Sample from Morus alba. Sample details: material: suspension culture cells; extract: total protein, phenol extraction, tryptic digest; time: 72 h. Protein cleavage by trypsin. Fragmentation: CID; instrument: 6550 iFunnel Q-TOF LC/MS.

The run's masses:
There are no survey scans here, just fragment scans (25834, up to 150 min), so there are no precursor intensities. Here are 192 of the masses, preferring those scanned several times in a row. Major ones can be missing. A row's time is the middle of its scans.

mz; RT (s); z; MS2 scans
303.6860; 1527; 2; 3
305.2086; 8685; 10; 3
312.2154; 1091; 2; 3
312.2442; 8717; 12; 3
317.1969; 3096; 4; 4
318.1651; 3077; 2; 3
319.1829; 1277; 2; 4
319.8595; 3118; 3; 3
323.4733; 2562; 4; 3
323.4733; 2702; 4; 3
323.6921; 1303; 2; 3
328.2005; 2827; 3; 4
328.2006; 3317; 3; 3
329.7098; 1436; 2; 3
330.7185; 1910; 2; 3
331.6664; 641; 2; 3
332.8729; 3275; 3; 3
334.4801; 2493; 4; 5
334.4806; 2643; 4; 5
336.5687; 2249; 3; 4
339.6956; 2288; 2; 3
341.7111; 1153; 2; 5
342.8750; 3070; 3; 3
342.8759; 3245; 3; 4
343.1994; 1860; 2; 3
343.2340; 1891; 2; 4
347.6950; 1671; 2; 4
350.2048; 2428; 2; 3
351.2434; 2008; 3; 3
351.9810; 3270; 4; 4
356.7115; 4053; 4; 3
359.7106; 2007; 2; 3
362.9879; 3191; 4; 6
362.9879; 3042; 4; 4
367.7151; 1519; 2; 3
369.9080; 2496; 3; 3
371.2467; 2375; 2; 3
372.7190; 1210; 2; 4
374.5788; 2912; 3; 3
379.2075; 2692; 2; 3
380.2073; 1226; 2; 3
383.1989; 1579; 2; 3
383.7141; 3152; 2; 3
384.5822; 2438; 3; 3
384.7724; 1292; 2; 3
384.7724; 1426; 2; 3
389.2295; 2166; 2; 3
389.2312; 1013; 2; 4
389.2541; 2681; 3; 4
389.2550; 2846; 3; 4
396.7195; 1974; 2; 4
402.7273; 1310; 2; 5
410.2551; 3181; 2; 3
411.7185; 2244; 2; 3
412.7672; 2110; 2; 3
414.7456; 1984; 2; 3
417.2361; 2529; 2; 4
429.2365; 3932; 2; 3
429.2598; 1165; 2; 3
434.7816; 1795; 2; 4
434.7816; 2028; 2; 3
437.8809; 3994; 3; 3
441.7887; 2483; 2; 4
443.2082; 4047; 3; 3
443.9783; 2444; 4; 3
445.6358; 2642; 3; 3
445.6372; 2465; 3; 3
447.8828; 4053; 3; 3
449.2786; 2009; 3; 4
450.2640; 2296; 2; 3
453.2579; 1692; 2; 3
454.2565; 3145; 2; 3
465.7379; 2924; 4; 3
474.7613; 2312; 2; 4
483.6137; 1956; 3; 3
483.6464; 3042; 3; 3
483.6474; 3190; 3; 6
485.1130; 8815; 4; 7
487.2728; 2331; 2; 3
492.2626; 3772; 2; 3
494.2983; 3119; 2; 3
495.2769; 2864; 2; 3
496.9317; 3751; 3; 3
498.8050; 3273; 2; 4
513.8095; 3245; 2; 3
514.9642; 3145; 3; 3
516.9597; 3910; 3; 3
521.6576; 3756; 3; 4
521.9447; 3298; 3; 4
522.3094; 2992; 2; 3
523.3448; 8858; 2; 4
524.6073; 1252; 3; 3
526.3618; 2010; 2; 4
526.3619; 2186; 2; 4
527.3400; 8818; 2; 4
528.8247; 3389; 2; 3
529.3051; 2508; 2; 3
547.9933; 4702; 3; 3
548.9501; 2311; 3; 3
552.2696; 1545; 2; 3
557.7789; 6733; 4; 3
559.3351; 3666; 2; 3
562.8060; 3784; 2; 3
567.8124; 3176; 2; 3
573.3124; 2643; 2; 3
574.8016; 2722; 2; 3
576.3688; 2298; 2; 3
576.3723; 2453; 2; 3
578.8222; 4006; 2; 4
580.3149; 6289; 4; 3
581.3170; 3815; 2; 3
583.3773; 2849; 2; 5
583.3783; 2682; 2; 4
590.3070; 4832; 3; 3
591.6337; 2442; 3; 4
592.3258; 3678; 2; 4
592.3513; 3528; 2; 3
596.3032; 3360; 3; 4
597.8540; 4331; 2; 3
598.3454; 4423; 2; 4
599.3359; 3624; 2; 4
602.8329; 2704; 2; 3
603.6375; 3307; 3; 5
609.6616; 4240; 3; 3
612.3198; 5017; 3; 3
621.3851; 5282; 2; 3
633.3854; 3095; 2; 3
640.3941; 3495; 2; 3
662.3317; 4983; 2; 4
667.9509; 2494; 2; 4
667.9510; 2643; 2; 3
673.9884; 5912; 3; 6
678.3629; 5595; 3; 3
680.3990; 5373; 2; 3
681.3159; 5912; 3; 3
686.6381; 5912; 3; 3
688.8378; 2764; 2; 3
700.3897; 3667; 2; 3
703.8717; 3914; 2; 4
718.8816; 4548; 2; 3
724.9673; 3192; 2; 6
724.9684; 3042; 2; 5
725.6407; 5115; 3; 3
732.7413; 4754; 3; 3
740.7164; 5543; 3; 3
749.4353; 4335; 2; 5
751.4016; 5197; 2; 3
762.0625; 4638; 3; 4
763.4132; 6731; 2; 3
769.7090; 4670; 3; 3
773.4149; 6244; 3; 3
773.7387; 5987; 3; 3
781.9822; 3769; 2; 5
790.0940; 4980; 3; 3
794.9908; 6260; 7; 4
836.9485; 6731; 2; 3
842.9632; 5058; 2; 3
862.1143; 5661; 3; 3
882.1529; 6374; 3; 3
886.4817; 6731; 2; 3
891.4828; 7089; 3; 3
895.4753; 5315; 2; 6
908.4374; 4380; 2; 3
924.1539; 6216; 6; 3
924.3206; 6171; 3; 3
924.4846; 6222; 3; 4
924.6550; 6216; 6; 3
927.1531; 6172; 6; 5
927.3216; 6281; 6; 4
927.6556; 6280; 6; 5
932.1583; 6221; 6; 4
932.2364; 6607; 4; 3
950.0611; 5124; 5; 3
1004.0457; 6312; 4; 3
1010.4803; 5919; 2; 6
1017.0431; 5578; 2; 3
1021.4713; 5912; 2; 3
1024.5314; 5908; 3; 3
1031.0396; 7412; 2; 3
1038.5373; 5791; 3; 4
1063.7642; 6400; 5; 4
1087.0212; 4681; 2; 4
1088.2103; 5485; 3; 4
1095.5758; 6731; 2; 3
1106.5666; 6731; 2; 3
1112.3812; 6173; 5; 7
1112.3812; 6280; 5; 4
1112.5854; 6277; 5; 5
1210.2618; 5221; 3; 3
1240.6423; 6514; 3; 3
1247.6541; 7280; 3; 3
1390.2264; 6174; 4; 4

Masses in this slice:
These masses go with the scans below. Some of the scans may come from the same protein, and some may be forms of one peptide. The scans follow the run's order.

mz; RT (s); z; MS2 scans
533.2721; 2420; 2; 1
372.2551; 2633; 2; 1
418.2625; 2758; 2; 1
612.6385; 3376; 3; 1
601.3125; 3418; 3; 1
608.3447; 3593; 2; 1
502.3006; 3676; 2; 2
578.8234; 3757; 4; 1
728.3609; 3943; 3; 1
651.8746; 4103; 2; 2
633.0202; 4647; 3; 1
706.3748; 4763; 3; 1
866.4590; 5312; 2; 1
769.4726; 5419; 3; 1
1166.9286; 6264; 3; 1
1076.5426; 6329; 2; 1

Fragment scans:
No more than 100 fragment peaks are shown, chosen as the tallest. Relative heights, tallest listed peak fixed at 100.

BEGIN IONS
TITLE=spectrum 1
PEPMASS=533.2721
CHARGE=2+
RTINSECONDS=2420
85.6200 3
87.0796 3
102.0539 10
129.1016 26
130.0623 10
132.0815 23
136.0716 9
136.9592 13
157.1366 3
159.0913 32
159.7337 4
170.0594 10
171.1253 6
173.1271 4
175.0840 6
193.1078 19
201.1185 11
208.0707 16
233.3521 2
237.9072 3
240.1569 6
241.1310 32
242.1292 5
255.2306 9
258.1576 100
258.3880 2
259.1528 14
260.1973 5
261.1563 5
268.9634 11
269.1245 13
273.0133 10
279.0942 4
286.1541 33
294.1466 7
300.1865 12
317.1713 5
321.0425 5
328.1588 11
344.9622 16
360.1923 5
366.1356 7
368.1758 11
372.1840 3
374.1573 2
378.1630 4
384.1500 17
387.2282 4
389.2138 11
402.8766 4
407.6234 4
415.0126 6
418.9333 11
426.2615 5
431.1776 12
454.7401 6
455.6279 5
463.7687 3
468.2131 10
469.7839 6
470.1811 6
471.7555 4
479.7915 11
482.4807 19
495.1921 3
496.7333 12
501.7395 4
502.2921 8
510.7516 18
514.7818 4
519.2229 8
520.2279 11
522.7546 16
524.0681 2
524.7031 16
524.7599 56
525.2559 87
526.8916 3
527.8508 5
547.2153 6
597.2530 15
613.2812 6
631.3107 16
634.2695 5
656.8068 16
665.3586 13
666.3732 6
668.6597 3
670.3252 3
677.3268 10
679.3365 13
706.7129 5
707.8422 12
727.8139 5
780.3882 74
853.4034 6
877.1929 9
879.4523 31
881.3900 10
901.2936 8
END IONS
Interpretation: WVDYIQNK [very strong, 99%]
What each peak is: 261.1563 y2 | 389.2138 y3 | 502.2921 y4 | 665.3586 y5 | 780.3882 y6 | 879.4523 y7 | 286.1541 b2 | 677.3268 b5 | 129.1016 y1-H2O | 372.1840 y3-NH3 | 258.1576 a2 | 524.7599 p-NH3^2+ | 378.1630 VDY internal | 159.0913 imm. W

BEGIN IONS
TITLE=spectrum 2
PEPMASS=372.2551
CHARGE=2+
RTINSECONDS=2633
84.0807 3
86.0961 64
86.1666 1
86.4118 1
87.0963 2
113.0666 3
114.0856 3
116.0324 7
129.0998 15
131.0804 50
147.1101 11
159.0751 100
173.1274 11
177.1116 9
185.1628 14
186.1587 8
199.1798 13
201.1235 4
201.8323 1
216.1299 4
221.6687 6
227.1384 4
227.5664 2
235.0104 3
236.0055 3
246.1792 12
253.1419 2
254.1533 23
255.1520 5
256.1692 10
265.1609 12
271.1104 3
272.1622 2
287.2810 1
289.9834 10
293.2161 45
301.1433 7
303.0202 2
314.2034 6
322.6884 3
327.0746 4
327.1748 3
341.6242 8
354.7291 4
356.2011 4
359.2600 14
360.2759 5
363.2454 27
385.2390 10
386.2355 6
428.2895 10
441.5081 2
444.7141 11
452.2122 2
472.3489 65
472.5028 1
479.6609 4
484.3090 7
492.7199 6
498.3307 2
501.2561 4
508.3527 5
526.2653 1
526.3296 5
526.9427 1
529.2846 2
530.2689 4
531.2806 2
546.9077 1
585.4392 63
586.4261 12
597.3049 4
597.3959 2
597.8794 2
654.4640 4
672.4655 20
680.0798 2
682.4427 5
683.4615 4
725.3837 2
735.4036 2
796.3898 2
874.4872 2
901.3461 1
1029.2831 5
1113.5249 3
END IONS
Interpretation: ASILIVK [very strong, 98%]
What each peak is: 147.1101 y1 | 246.1792 y2 | 359.2600 y3 | 472.3489 y4 | 585.4392 y5 | 293.2161 y5^2+ | 672.4655 y6 | 159.0751 b2 | 272.1622 b3 | 385.2390 b4 | 498.3307 b5 | 597.3959 b6 | 129.0998 y1-H2O | 654.4640 y6-H2O | 254.1533 b3-H2O | 131.0804 a2 | 363.2454 p-H2O^2+ | 173.1274 SI-CO internal | 201.1235 SI internal | 314.2034 SIL internal | 84.0807 imm. K-NH3 | 86.0961 imm. L/I

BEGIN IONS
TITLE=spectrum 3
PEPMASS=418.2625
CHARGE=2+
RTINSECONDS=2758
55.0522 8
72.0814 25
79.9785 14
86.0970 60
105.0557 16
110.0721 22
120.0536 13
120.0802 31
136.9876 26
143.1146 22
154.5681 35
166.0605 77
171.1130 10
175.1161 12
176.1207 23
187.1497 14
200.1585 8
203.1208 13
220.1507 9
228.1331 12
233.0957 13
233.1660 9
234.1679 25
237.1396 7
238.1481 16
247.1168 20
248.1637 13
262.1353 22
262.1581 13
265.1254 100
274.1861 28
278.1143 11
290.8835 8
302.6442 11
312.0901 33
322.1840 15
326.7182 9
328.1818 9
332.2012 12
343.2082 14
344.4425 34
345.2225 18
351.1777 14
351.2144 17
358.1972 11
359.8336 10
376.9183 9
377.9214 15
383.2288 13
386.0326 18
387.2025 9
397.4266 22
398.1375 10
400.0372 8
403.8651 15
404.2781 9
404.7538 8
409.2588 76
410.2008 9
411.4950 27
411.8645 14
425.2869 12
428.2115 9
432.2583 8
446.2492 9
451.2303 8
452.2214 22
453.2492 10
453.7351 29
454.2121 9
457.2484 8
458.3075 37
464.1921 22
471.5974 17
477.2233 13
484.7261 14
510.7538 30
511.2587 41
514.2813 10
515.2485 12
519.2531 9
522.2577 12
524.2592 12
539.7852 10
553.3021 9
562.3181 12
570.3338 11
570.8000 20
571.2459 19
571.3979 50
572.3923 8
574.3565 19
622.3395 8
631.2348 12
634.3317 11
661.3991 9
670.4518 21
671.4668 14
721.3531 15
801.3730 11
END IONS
Interpretation: (+27.99)-HVLLAVR [strong, 90%]
What each peak is: 175.1161 y1 | 274.1861 y2 | 345.2225 y3 | 458.3075 y4 | 571.3979 y5 | 670.4518 y6 | 166.0605 b1 | 265.1254 b2 | 661.3991 b6 | 247.1168 b2-H2O | 409.2588 p-H2O^2+ | 72.0814 imm. V | 86.0970 imm. L/I | 110.0721 imm. H

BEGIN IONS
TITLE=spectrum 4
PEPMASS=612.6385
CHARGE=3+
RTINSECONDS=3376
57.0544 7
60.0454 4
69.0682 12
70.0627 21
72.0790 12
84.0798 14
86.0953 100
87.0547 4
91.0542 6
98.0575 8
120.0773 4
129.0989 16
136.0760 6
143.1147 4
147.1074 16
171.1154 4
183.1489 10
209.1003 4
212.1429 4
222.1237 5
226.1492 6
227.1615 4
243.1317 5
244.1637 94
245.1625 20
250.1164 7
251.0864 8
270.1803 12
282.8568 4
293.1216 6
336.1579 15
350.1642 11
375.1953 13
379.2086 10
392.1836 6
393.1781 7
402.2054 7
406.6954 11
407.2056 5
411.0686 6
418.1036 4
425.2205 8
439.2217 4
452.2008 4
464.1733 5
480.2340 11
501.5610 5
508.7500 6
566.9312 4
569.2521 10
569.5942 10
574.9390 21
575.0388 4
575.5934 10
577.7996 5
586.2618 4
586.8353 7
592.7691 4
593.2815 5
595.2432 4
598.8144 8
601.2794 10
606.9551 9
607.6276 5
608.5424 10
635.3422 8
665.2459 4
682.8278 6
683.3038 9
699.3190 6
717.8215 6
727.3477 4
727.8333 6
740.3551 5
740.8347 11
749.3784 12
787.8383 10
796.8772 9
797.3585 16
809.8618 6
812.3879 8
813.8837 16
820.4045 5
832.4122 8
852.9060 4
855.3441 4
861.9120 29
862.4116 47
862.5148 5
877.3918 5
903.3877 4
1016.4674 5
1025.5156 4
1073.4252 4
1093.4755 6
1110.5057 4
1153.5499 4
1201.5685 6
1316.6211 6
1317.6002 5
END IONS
Interpretation: IPTAHYEFGANYIDPK [very strong, 99%]
What each peak is: 244.1637 y2 | 635.3422 y5 | 749.3784 y6 | 375.1953 y6^2+ | 820.4045 y7 | 439.2217 y8^2+ | 1153.5499 y10 | 1316.6211 y11 | 727.3477 y12^2+ | 861.9120 y15^2+ | 574.9390 y15^3+ | 812.3879 b7 | 406.6954 b7^2+ | 480.2340 b8^2+ | 1016.4674 b9 | 508.7500 b9^2+ | 1201.5685 b11 | 601.2794 b11^2+ | 682.8278 b12^2+ | 796.8772 b14^2+ | 402.2054 y7-NH3^2+ | 852.9060 y15-H2O^2+ | 592.7691 b11-NH3^2+ | 183.1489 a2 | 606.9551 p-NH3^3+ | 392.1836 YID internal | 407.2056 PTAH internal | 70.0627 imm. P | 84.0798 imm. K-NH3 | 86.0953 imm. L/I | 87.0547 imm. N | 136.0760 imm. Y | 862.4116 y15^2+ isotope

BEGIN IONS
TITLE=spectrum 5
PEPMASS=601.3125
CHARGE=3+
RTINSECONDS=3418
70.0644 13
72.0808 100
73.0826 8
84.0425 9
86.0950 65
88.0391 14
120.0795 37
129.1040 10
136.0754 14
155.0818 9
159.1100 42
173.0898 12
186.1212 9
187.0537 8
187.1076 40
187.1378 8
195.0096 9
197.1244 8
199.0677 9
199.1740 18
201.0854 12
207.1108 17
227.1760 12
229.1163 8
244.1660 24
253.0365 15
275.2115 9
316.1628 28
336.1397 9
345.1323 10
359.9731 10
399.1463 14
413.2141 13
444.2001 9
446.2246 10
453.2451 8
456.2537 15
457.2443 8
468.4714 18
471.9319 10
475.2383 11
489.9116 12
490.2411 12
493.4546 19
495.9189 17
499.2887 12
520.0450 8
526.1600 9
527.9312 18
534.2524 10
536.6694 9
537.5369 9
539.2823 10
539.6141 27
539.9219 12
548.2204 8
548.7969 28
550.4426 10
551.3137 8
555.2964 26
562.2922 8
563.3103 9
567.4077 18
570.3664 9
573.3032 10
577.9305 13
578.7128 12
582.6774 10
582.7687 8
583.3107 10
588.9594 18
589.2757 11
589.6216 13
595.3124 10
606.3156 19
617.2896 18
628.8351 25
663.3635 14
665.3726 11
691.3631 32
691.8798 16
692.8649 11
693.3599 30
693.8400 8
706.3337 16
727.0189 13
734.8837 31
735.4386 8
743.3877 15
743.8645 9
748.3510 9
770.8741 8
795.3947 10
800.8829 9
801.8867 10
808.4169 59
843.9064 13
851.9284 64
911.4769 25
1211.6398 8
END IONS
Interpretation: VSFSGIDGKPEDVLNPK [strong, 90%]
What each peak is: 244.1660 y2 | 570.3664 y5 | 911.4769 y8 | 456.2537 y8^2+ | 548.7969 y10^2+ | 1211.6398 y11 | 606.3156 y11^2+ | 691.3631 y13^2+ | 734.8837 y14^2+ | 808.4169 y15^2+ | 539.2823 y15^3+ | 851.9284 y16^2+ | 187.1076 b2 | 706.3337 b7 | 446.2246 b9^2+ | 316.1628 b3-H2O | 573.3032 b6-H2O | 770.8741 b15-H2O^2+ | 159.1100 a2 | 595.3124 p-H2O^3+ | 186.1212 GK internal | 229.1163 ID internal | 70.0644 imm. P | 72.0808 imm. V | 86.0950 imm. L/I | 88.0391 imm. D | 120.0795 imm. F | 73.0826 imm. V isotope

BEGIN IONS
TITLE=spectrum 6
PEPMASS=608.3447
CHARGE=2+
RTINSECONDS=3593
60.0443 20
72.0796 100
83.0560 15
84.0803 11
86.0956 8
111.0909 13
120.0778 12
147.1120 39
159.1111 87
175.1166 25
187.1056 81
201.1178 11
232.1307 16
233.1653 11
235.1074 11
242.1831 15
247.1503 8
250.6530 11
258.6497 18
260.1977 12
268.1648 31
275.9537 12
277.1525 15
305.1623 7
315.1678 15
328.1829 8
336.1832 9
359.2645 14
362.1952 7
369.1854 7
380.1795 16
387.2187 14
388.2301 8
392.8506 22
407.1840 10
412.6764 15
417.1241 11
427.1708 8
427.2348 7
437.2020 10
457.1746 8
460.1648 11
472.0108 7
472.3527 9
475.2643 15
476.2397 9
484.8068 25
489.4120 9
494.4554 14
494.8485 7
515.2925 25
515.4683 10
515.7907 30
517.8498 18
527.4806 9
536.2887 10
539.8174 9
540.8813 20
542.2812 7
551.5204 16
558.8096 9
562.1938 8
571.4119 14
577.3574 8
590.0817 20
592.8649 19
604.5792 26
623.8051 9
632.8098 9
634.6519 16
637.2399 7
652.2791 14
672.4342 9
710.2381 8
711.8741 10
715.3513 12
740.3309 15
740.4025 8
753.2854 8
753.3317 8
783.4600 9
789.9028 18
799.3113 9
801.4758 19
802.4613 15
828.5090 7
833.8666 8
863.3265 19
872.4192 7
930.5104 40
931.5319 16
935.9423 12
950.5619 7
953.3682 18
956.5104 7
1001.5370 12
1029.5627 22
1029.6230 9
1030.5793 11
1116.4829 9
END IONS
Interpretation: VSVEDDVLVIK [very strong, 99%]
What each peak is: 147.1120 y1 | 260.1977 y2 | 359.2645 y3 | 472.3527 y4 | 571.4119 y5 | 801.4758 y7 | 930.5104 y8 | 1029.5627 y9 | 515.2925 y9^2+ | 558.8096 y10^2+ | 187.1056 b2 | 956.5104 b9 | 242.1831 y2-H2O | 783.4600 y7-H2O | 268.1648 b3-H2O | 159.1111 a2 | 328.1829 DVL internal | 60.0443 imm. S | 72.0796 imm. V | 84.0803 imm. K-NH3 | 86.0956 imm. L/I | 515.7907 y9^2+ isotope

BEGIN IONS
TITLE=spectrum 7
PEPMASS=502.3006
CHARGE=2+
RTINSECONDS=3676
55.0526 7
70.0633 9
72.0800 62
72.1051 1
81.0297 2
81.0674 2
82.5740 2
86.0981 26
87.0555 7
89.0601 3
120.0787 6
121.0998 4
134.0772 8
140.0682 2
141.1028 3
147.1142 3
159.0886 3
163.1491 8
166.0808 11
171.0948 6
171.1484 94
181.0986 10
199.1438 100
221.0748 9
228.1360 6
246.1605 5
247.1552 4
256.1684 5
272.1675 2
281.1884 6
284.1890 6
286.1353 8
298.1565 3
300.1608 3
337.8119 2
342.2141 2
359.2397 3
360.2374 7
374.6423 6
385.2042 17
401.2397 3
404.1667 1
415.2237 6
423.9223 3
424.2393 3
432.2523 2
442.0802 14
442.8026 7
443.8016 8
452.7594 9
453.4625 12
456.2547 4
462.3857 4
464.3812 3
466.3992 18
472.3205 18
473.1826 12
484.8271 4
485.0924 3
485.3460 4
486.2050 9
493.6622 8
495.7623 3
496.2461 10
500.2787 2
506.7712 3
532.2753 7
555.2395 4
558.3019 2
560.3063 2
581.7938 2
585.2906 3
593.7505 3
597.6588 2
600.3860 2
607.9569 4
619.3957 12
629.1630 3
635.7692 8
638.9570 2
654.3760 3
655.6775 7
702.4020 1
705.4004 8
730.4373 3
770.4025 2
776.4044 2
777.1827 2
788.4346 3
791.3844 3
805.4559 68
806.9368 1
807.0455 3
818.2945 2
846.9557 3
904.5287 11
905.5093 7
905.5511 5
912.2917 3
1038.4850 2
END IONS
Interpretation: VVGEFLLAR [very strong, 99%]
What each peak is: 246.1605 y2 | 359.2397 y3 | 472.3205 y4 | 619.3957 y5 | 805.4559 y7 | 904.5287 y8 | 452.7594 y8^2+ | 199.1438 b2 | 256.1684 b3 | 385.2042 b4 | 532.2753 b5 | 342.2141 y3-NH3 | 730.4373 y6-H2O | 788.4346 y7-NH3 | 171.1484 a2 | 72.0800 imm. V | 86.0981 imm. L/I | 120.0787 imm. F

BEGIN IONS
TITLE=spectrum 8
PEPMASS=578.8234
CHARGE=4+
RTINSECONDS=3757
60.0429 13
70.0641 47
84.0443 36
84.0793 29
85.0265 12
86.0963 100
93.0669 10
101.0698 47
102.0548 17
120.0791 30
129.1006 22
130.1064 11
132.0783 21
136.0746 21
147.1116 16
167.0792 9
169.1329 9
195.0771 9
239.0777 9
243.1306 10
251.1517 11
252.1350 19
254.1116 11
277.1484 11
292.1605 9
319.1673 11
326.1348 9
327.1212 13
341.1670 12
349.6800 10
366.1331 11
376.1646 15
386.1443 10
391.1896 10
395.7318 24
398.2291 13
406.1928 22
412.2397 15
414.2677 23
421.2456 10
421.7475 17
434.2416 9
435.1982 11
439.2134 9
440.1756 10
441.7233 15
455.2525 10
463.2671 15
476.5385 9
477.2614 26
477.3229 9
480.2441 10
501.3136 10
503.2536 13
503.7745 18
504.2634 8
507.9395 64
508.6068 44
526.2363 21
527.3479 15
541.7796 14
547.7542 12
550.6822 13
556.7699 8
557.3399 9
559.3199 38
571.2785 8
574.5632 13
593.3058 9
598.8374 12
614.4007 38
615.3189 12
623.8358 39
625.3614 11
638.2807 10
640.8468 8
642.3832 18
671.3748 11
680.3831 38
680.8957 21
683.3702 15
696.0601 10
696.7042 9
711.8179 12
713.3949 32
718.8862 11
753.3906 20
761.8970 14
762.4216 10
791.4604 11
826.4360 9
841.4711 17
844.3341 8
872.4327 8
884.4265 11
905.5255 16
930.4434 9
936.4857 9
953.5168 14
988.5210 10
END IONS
Interpretation: LLLHGQQYIEIYKPLPSSGR [strong, 90%]
What each peak is: 319.1673 y3 | 503.2536 y5 | 252.1350 y5^2+ | 713.3949 y7 | 421.2456 y8^2+ | 559.3199 y10^2+ | 623.8358 y11^2+ | 680.3831 y12^2+ | 477.3229 b4 | 395.7318 b7^2+ | 953.5168 b8 | 477.2614 b8^2+ | 905.5255 b15^2+ | 243.1306 y5-H2O^2+ | 412.2397 y8-H2O^2+ | 615.3189 y11-NH3^2+ | 671.3748 y12-H2O^2+ | 753.3906 y13-NH3^2+ | 936.4857 b8-NH3 | 574.5632 p-NH3^4+ | 406.1928 YIE internal | 60.0429 imm. S | 70.0641 imm. P | 84.0443 imm. E-H2O | 84.0793 imm. K-NH3 | 86.0963 imm. L/I | 101.0698 imm. Q | 102.0548 imm. E | 136.0746 imm. Y

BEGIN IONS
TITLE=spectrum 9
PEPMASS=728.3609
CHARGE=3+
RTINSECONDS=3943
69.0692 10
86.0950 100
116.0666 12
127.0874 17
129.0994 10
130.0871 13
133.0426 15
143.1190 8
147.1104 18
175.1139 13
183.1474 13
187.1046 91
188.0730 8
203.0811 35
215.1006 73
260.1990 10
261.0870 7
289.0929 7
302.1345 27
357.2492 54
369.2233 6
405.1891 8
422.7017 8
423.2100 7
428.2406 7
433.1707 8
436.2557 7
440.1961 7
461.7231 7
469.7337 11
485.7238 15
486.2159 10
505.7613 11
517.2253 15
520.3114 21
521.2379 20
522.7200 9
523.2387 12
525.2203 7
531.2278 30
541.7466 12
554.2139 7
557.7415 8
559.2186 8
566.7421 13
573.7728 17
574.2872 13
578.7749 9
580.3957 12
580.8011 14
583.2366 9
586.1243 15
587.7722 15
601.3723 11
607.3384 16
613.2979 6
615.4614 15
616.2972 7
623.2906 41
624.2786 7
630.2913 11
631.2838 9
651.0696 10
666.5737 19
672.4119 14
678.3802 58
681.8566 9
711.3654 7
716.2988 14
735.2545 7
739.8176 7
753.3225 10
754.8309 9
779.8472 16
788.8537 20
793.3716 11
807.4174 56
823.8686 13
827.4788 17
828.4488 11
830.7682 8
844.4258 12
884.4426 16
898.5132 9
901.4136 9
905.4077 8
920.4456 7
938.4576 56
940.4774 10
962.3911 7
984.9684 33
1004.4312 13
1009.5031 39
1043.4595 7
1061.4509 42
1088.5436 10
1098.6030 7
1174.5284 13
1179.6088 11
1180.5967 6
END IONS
Interpretation: DVSN(+0.98)KEGLC(+57.02)GIAMEASYPIK [strong, 90%]
What each peak is: 147.1104 y1 | 260.1990 y2 | 357.2492 y3 | 520.3114 y4 | 607.3384 y5 | 678.3802 y6 | 807.4174 y7 | 938.4576 y8 | 469.7337 y8^2+ | 1009.5031 y9 | 1179.6088 y11 | 984.9684 y18^2+ | 215.1006 b2 | 302.1345 b3 | 422.7017 b8^2+ | 1004.4312 b9 | 1061.4509 b10 | 531.2278 b10^2+ | 1174.5284 b11 | 587.7722 b11^2+ | 623.2906 b12^2+ | 753.3225 b14^2+ | 788.8537 b15^2+ | 130.0871 y1-NH3 | 920.4456 y8-H2O | 1043.4595 b10-H2O | 522.7200 b10-NH3^2+ | 578.7749 b11-H2O^2+ | 779.8472 b15-H2O^2+ | 823.8686 b16-NH3^2+ | 187.1046 a2 | 261.0870 ME internal | 86.0950 imm. L/I | 133.0426 imm. C(cam)

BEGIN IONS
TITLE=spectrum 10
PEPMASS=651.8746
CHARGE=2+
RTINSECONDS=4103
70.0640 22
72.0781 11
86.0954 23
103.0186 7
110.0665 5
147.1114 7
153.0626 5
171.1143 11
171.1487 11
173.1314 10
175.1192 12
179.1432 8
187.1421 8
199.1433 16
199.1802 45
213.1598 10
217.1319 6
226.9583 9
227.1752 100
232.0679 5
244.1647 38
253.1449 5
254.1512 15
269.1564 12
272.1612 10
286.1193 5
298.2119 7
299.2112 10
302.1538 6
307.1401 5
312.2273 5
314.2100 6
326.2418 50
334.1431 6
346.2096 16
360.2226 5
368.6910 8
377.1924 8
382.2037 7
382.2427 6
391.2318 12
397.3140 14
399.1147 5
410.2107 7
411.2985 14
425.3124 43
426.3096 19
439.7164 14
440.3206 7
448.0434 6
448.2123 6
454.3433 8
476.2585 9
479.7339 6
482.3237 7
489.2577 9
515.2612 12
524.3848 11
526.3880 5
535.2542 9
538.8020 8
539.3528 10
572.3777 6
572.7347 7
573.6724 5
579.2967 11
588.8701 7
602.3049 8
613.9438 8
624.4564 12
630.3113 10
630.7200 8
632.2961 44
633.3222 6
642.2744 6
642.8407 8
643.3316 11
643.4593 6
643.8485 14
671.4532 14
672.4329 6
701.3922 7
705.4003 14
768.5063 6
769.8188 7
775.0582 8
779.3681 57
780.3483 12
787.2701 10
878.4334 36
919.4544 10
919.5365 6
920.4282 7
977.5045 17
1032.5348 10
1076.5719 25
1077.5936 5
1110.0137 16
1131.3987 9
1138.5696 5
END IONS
Interpretation: LIVVVFPSSGER [very strong, 99%]
What each peak is: 175.1192 y1 | 448.2123 y4 | 535.2542 y5 | 632.2961 y6 | 779.3681 y7 | 878.4334 y8 | 439.7164 y8^2+ | 977.5045 y9 | 489.2577 y9^2+ | 1076.5719 y10 | 227.1752 b2 | 326.2418 b3 | 425.3124 b4 | 524.3848 b5 | 671.4532 b6 | 768.5063 b7 | 199.1802 a2 | 397.3140 a4 | 171.1487 VV-CO internal | 199.1433 VV internal | 213.1598 IV internal | 298.2119 VVV internal | 312.2273 IVV internal | 346.2096 VVF internal | 411.2985 IVVV internal | 70.0640 imm. P | 72.0781 imm. V | 86.0954 imm. L/I

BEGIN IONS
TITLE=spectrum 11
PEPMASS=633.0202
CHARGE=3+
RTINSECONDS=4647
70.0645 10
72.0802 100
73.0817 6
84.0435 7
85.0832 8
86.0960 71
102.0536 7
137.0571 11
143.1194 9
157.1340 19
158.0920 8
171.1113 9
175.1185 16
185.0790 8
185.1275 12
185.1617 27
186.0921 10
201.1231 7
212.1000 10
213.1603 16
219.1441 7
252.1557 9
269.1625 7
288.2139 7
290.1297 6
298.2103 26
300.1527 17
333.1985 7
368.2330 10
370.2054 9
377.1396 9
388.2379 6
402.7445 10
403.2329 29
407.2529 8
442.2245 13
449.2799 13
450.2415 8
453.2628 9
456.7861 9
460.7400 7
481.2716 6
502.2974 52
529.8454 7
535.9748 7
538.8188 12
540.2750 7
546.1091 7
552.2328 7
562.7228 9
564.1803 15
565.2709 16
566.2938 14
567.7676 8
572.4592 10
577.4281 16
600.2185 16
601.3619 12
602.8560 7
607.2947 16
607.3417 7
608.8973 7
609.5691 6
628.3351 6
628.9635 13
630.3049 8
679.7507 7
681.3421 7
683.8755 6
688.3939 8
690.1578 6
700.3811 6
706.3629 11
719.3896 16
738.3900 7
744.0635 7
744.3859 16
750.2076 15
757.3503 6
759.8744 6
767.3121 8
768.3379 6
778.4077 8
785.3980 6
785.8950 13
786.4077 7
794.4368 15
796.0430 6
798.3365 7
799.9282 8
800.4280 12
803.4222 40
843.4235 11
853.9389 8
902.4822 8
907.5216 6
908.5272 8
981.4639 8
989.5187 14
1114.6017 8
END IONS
Interpretation: AILPVNGEISVDSVVVER selected as M+1 [very strong, 99%]
What each peak is: 175.1185 y1 | 403.2329 y3 | 502.2974 y4 | 601.3619 y5 | 688.3939 y6 | 803.4222 y7 | 902.4822 y8 | 989.5187 y9 | 799.9282 y15^2+ | 185.1275 b2 | 298.2103 b3 | 794.4368 b8 | 907.5216 b9 | 158.0920 y1-NH3 | 786.4077 y7-NH3 | 157.1340 a2 | 300.1527 GEI internal | 70.0645 imm. P | 72.0802 imm. V | 84.0435 imm. E-H2O | 86.0960 imm. L/I | 102.0536 imm. E | 800.4280 y15^2+ isotope | 908.5272 b9 isotope

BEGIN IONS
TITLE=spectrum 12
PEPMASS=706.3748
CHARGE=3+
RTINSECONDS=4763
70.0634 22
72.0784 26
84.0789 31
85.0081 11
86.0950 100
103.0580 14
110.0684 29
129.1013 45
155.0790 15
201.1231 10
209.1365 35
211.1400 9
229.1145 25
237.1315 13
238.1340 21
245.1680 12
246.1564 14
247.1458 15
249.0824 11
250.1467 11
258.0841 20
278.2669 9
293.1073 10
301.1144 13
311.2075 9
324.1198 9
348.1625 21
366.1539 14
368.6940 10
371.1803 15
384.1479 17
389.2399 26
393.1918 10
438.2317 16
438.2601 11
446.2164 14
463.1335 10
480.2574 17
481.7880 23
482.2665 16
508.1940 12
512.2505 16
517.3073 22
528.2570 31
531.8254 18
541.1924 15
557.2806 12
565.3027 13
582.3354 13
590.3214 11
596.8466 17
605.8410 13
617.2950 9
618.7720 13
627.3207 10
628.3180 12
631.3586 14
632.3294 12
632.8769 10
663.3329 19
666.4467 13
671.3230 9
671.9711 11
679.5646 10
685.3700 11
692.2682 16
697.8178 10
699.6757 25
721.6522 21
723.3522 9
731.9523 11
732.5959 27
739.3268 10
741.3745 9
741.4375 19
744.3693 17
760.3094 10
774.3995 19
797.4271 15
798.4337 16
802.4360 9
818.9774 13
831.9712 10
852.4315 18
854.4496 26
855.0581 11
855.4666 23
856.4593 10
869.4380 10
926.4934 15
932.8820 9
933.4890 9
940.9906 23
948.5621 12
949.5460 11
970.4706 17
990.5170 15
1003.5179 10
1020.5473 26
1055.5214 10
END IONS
Interpretation: HVELFDLDKNEFIQLTR [very strong, 99%]
What each peak is: 517.3073 y4 | 389.2399 y6^2+ | 1020.5473 y8 | 632.3294 y10^2+ | 940.9906 y15^2+ | 990.5170 y16^2+ | 237.1315 b2 | 371.1803 b6^2+ | 854.4496 b7 | 744.3693 b12^2+ | 1003.5179 y8-NH3 | 348.1625 b3-H2O | 723.3522 b6-H2O | 209.1365 a2 | 72.0784 imm. V | 86.0950 imm. L/I | 110.0684 imm. H

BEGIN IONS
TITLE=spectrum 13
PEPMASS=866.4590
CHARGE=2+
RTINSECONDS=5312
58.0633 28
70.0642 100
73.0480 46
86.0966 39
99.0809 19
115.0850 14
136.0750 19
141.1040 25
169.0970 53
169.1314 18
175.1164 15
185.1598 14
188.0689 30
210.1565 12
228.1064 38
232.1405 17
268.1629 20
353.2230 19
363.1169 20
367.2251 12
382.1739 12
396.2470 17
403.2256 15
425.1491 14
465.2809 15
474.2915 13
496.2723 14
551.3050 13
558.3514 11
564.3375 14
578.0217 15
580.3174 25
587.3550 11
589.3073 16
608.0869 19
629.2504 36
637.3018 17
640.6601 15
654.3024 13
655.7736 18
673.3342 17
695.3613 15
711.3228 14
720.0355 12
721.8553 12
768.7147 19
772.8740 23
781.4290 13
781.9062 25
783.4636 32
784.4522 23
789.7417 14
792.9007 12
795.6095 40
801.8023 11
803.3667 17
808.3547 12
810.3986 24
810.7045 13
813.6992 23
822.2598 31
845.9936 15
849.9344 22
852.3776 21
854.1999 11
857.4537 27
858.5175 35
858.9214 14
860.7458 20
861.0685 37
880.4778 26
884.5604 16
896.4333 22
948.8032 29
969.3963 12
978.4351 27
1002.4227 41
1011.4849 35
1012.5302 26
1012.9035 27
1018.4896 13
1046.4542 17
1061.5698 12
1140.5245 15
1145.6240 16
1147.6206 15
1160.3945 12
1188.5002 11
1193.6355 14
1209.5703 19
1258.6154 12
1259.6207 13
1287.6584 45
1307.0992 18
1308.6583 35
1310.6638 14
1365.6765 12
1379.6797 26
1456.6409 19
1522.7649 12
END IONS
Interpretation: LPAAADDGYSALLWLR [very strong, 98%]
What each peak is: 175.1164 y1 | 474.2915 y3 | 587.3550 y4 | 858.5175 y7 | 1193.6355 y10 | 1308.6583 y11 | 1379.6797 y12 | 353.2230 b4 | 654.3024 b7 | 711.3228 b8 | 1258.6154 b13 | 1061.5698 y9-NH3 | 857.4537 p-H2O^2+ | 70.0642 imm. P | 86.0966 imm. L/I | 136.0750 imm. Y | 1259.6207 b13 isotope

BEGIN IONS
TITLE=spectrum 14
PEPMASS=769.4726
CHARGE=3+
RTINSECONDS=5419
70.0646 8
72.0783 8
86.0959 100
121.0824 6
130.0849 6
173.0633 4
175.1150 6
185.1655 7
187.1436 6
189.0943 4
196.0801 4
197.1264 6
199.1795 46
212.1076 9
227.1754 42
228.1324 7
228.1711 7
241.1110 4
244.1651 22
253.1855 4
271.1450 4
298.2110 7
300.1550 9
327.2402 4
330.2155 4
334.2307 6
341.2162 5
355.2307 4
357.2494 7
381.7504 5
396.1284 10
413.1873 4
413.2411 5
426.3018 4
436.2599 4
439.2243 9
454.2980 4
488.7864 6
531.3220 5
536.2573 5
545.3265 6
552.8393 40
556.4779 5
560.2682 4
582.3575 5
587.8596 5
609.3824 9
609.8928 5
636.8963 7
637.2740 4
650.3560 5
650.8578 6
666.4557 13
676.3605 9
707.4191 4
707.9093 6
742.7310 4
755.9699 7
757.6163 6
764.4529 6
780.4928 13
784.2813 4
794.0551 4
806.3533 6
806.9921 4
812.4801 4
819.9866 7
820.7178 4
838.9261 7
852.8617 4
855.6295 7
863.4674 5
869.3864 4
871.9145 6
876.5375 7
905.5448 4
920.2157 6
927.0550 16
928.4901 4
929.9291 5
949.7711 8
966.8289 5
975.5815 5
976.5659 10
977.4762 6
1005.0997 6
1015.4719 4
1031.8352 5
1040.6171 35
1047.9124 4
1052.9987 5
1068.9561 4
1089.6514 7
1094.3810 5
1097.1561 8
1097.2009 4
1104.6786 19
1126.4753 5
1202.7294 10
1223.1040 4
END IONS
Interpretation: LLAGVTIAHGGVLPNINPVLLPK [very strong, 99%]
What each peak is: 244.1651 y2 | 357.2494 y3 | 666.4557 y6 | 780.4928 y7 | 1104.6786 y10 | 552.8393 y10^2+ | 609.3824 y11^2+ | 819.9866 y16^2+ | 927.0550 y18^2+ | 1005.0997 y20^2+ | 1040.6171 y21^2+ | 1097.1561 y22^2+ | 227.1754 b2 | 298.2110 b3 | 355.2307 b4 | 454.2980 b5 | 876.5375 b9 | 1089.6514 b12 | 545.3265 b12^2+ | 1202.7294 b13 | 707.4191 b15^2+ | 975.5815 b20^2+ | 130.0849 y1-NH3 | 812.4801 b17-NH3^2+ | 199.1795 a2 | 327.2402 a4 | 197.1264 PV internal | 228.1324 NI internal | 341.2162 LAGV internal | 70.0646 imm. P | 72.0783 imm. V | 86.0959 imm. L/I

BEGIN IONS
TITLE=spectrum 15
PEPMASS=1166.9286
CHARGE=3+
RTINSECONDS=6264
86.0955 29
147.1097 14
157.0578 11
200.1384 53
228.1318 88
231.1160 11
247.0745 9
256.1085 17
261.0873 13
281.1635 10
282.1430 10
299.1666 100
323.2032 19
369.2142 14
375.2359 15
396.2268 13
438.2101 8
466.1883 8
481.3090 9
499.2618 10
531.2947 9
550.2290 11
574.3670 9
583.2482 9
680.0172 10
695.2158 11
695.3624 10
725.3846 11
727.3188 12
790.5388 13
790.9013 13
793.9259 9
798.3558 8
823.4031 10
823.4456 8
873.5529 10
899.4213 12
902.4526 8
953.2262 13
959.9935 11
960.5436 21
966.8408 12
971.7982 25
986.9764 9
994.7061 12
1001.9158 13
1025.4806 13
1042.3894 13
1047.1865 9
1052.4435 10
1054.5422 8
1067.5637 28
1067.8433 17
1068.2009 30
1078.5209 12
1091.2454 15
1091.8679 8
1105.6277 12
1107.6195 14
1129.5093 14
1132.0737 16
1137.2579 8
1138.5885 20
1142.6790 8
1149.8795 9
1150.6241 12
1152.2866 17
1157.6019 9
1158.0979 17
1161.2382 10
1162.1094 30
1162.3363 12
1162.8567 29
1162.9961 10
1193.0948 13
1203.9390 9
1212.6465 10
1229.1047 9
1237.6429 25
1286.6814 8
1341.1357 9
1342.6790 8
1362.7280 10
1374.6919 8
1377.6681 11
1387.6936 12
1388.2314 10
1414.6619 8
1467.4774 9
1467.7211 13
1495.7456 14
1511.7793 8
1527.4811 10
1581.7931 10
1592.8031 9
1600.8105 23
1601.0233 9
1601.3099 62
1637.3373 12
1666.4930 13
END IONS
Interpretation: NLAPISEGGGEPPKGSLGWAIDMNFGSLESLVQK [strong, 90%]
What each peak is: 574.3670 y5 | 960.5436 y9 | 1107.6195 y10 | 1467.7211 y13 | 790.9013 y14^2+ | 1237.6429 y23^2+ | 1387.6936 y27^2+ | 1495.7456 y29^2+ | 1600.8105 y31^2+ | 228.1318 b2 | 299.1666 b3 | 396.2268 b4 | 725.3846 b7 | 1025.4806 b11 | 959.9935 b20^2+ | 1132.0737 y21-NH3^2+ | 1229.1047 y23-NH3^2+ | 281.1635 b3-H2O | 282.1430 b3-NH3 | 793.9259 b17-H2O^2+ | 200.1384 a2 | 1161.2382 p-NH3^3+ | 369.2142 APIS internal | 86.0955 imm. L/I | 1601.3099 y31^2+ isotope

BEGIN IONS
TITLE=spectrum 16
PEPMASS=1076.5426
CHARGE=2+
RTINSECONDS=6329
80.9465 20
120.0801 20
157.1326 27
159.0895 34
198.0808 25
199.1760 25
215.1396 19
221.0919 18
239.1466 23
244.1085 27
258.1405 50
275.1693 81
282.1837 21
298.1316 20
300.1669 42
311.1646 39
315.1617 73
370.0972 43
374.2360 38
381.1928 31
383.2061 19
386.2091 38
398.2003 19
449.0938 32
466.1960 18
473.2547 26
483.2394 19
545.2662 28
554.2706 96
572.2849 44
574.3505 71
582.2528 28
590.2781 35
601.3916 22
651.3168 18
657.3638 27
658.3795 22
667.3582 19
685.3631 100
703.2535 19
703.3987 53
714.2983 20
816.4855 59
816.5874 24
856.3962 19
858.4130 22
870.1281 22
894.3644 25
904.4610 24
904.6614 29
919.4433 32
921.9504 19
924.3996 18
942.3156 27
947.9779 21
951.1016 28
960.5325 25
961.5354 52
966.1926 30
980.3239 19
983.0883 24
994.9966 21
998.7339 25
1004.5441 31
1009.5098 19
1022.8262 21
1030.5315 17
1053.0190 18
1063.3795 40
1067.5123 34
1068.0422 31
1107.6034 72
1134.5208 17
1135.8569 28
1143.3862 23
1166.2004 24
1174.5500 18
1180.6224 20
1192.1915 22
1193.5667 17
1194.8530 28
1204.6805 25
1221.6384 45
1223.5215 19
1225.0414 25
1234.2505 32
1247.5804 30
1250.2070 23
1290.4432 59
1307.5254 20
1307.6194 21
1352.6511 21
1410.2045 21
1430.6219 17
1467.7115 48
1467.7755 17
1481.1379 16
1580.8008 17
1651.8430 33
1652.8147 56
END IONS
Against scan 15, this peptide measures about 1346.69 Da lighter. Shared peaks include scan 15's y9, y10 and y13.
Interpretation: GSLGWAIDMNFGSLESLVQK [very strong, 99%]
What each peak is: 275.1693 y2 | 374.2360 y3 | 574.3505 y5 | 703.3987 y6 | 816.4855 y7 | 960.5325 y9 | 1107.6034 y10 | 1221.6384 y11 | 1467.7115 y13 | 1580.8008 y14 | 1651.8430 y15 | 919.4433 y16^2+ | 947.9779 y17^2+ | 258.1405 b3 | 315.1617 b4 | 572.2849 b6 | 685.3631 b7 | 483.2394 b5-H2O | 554.2706 b6-H2O | 667.3582 b7-H2O | 1174.5500 b11-H2O | 1068.0422 p-NH3^2+ | 120.0801 imm. F | 159.0895 imm. W

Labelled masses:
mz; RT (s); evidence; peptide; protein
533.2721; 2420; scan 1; WVDYIQNK; Putative methionine--tRNA ligase (W9RLU8)
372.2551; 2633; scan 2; ASILIVK; Dehydrogenase/reductase SDR family member 4 (W9QX41)
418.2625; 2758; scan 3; (+27.99)-HVLLAVR; Histone H2A (W9SJX9)
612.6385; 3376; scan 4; IPTAHYEFGANYIDPK; Mitochondrial import receptor subunit TOM40-1-like protein (W9RWE4)
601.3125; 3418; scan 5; VSFSGIDGKPEDVLNPK; Putative methionine--tRNA ligase (W9RLU8)
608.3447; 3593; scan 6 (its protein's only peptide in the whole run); VSVEDDVLVIK; SHSP domain-containing protein (W9QV68) (rests on one peptide)
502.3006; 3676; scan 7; VVGEFLLAR; Heme-binding-like protein (W9RGH7)
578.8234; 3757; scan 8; LLLHGQQYIEIYKPLPSSGR; Enoyl-CoA hydratase 2 (W9RF87)
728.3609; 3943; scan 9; DVSN(+0.98)KEGLC(+57.02)GIAMEASYPIK; Vignain (W9RJW0)
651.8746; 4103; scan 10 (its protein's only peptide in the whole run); LIVVVFPSSGER; Cysteine synthase (W9SMC3) (rests on one peptide)
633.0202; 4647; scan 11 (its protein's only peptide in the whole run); AILPVNGEISVDSVVVER selected as M+1; Protein TolB (W9R9L9) (rests on one peptide)
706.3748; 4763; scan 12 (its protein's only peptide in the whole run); HVELFDLDKNEFIQLTR; Protein TolB (W9R9L9) (rests on one peptide)
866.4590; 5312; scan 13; LPAAADDGYSALLWLR; Putative carboxylesterase 6 (W9RTE1)
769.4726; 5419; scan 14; LLAGVTIAHGGVLPNINPVLLPK; Histone H2A (W9SJX9)
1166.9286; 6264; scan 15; NLAPISEGGGEPPKGSLGWAIDMNFGSLESLVQK; Superoxide dismutase (W9RUJ9)
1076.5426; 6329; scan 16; GSLGWAIDMNFGSLESLVQK; Superoxide dismutase (W9RUJ9)

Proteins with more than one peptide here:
- Scans 1 and 5: 2 peptides of Putative methionine--tRNA ligase (L484_011249, W9RLU8, Morus notabilis). These scans cover residues 122-129 and 321-337 of its 380 residues.
- Scans 3 and 14: 2 peptides of Histone H2A (L484_010832, W9SJX9, Morus notabilis). These scans cover residues 91-97 and 105-127 of its 149 residues.
- Scans 11 and 12: 2 peptides of Protein TolB (L484_013388, W9R9L9, Morus notabilis). These scans cover residues 291-308 and 342-358 of its 732 residues.
- Scans 15 and 16: 2 peptides of Superoxide dismutase (L484_011225, W9RUJ9, Morus notabilis). These scans cover residues 108-141 of its 232 residues.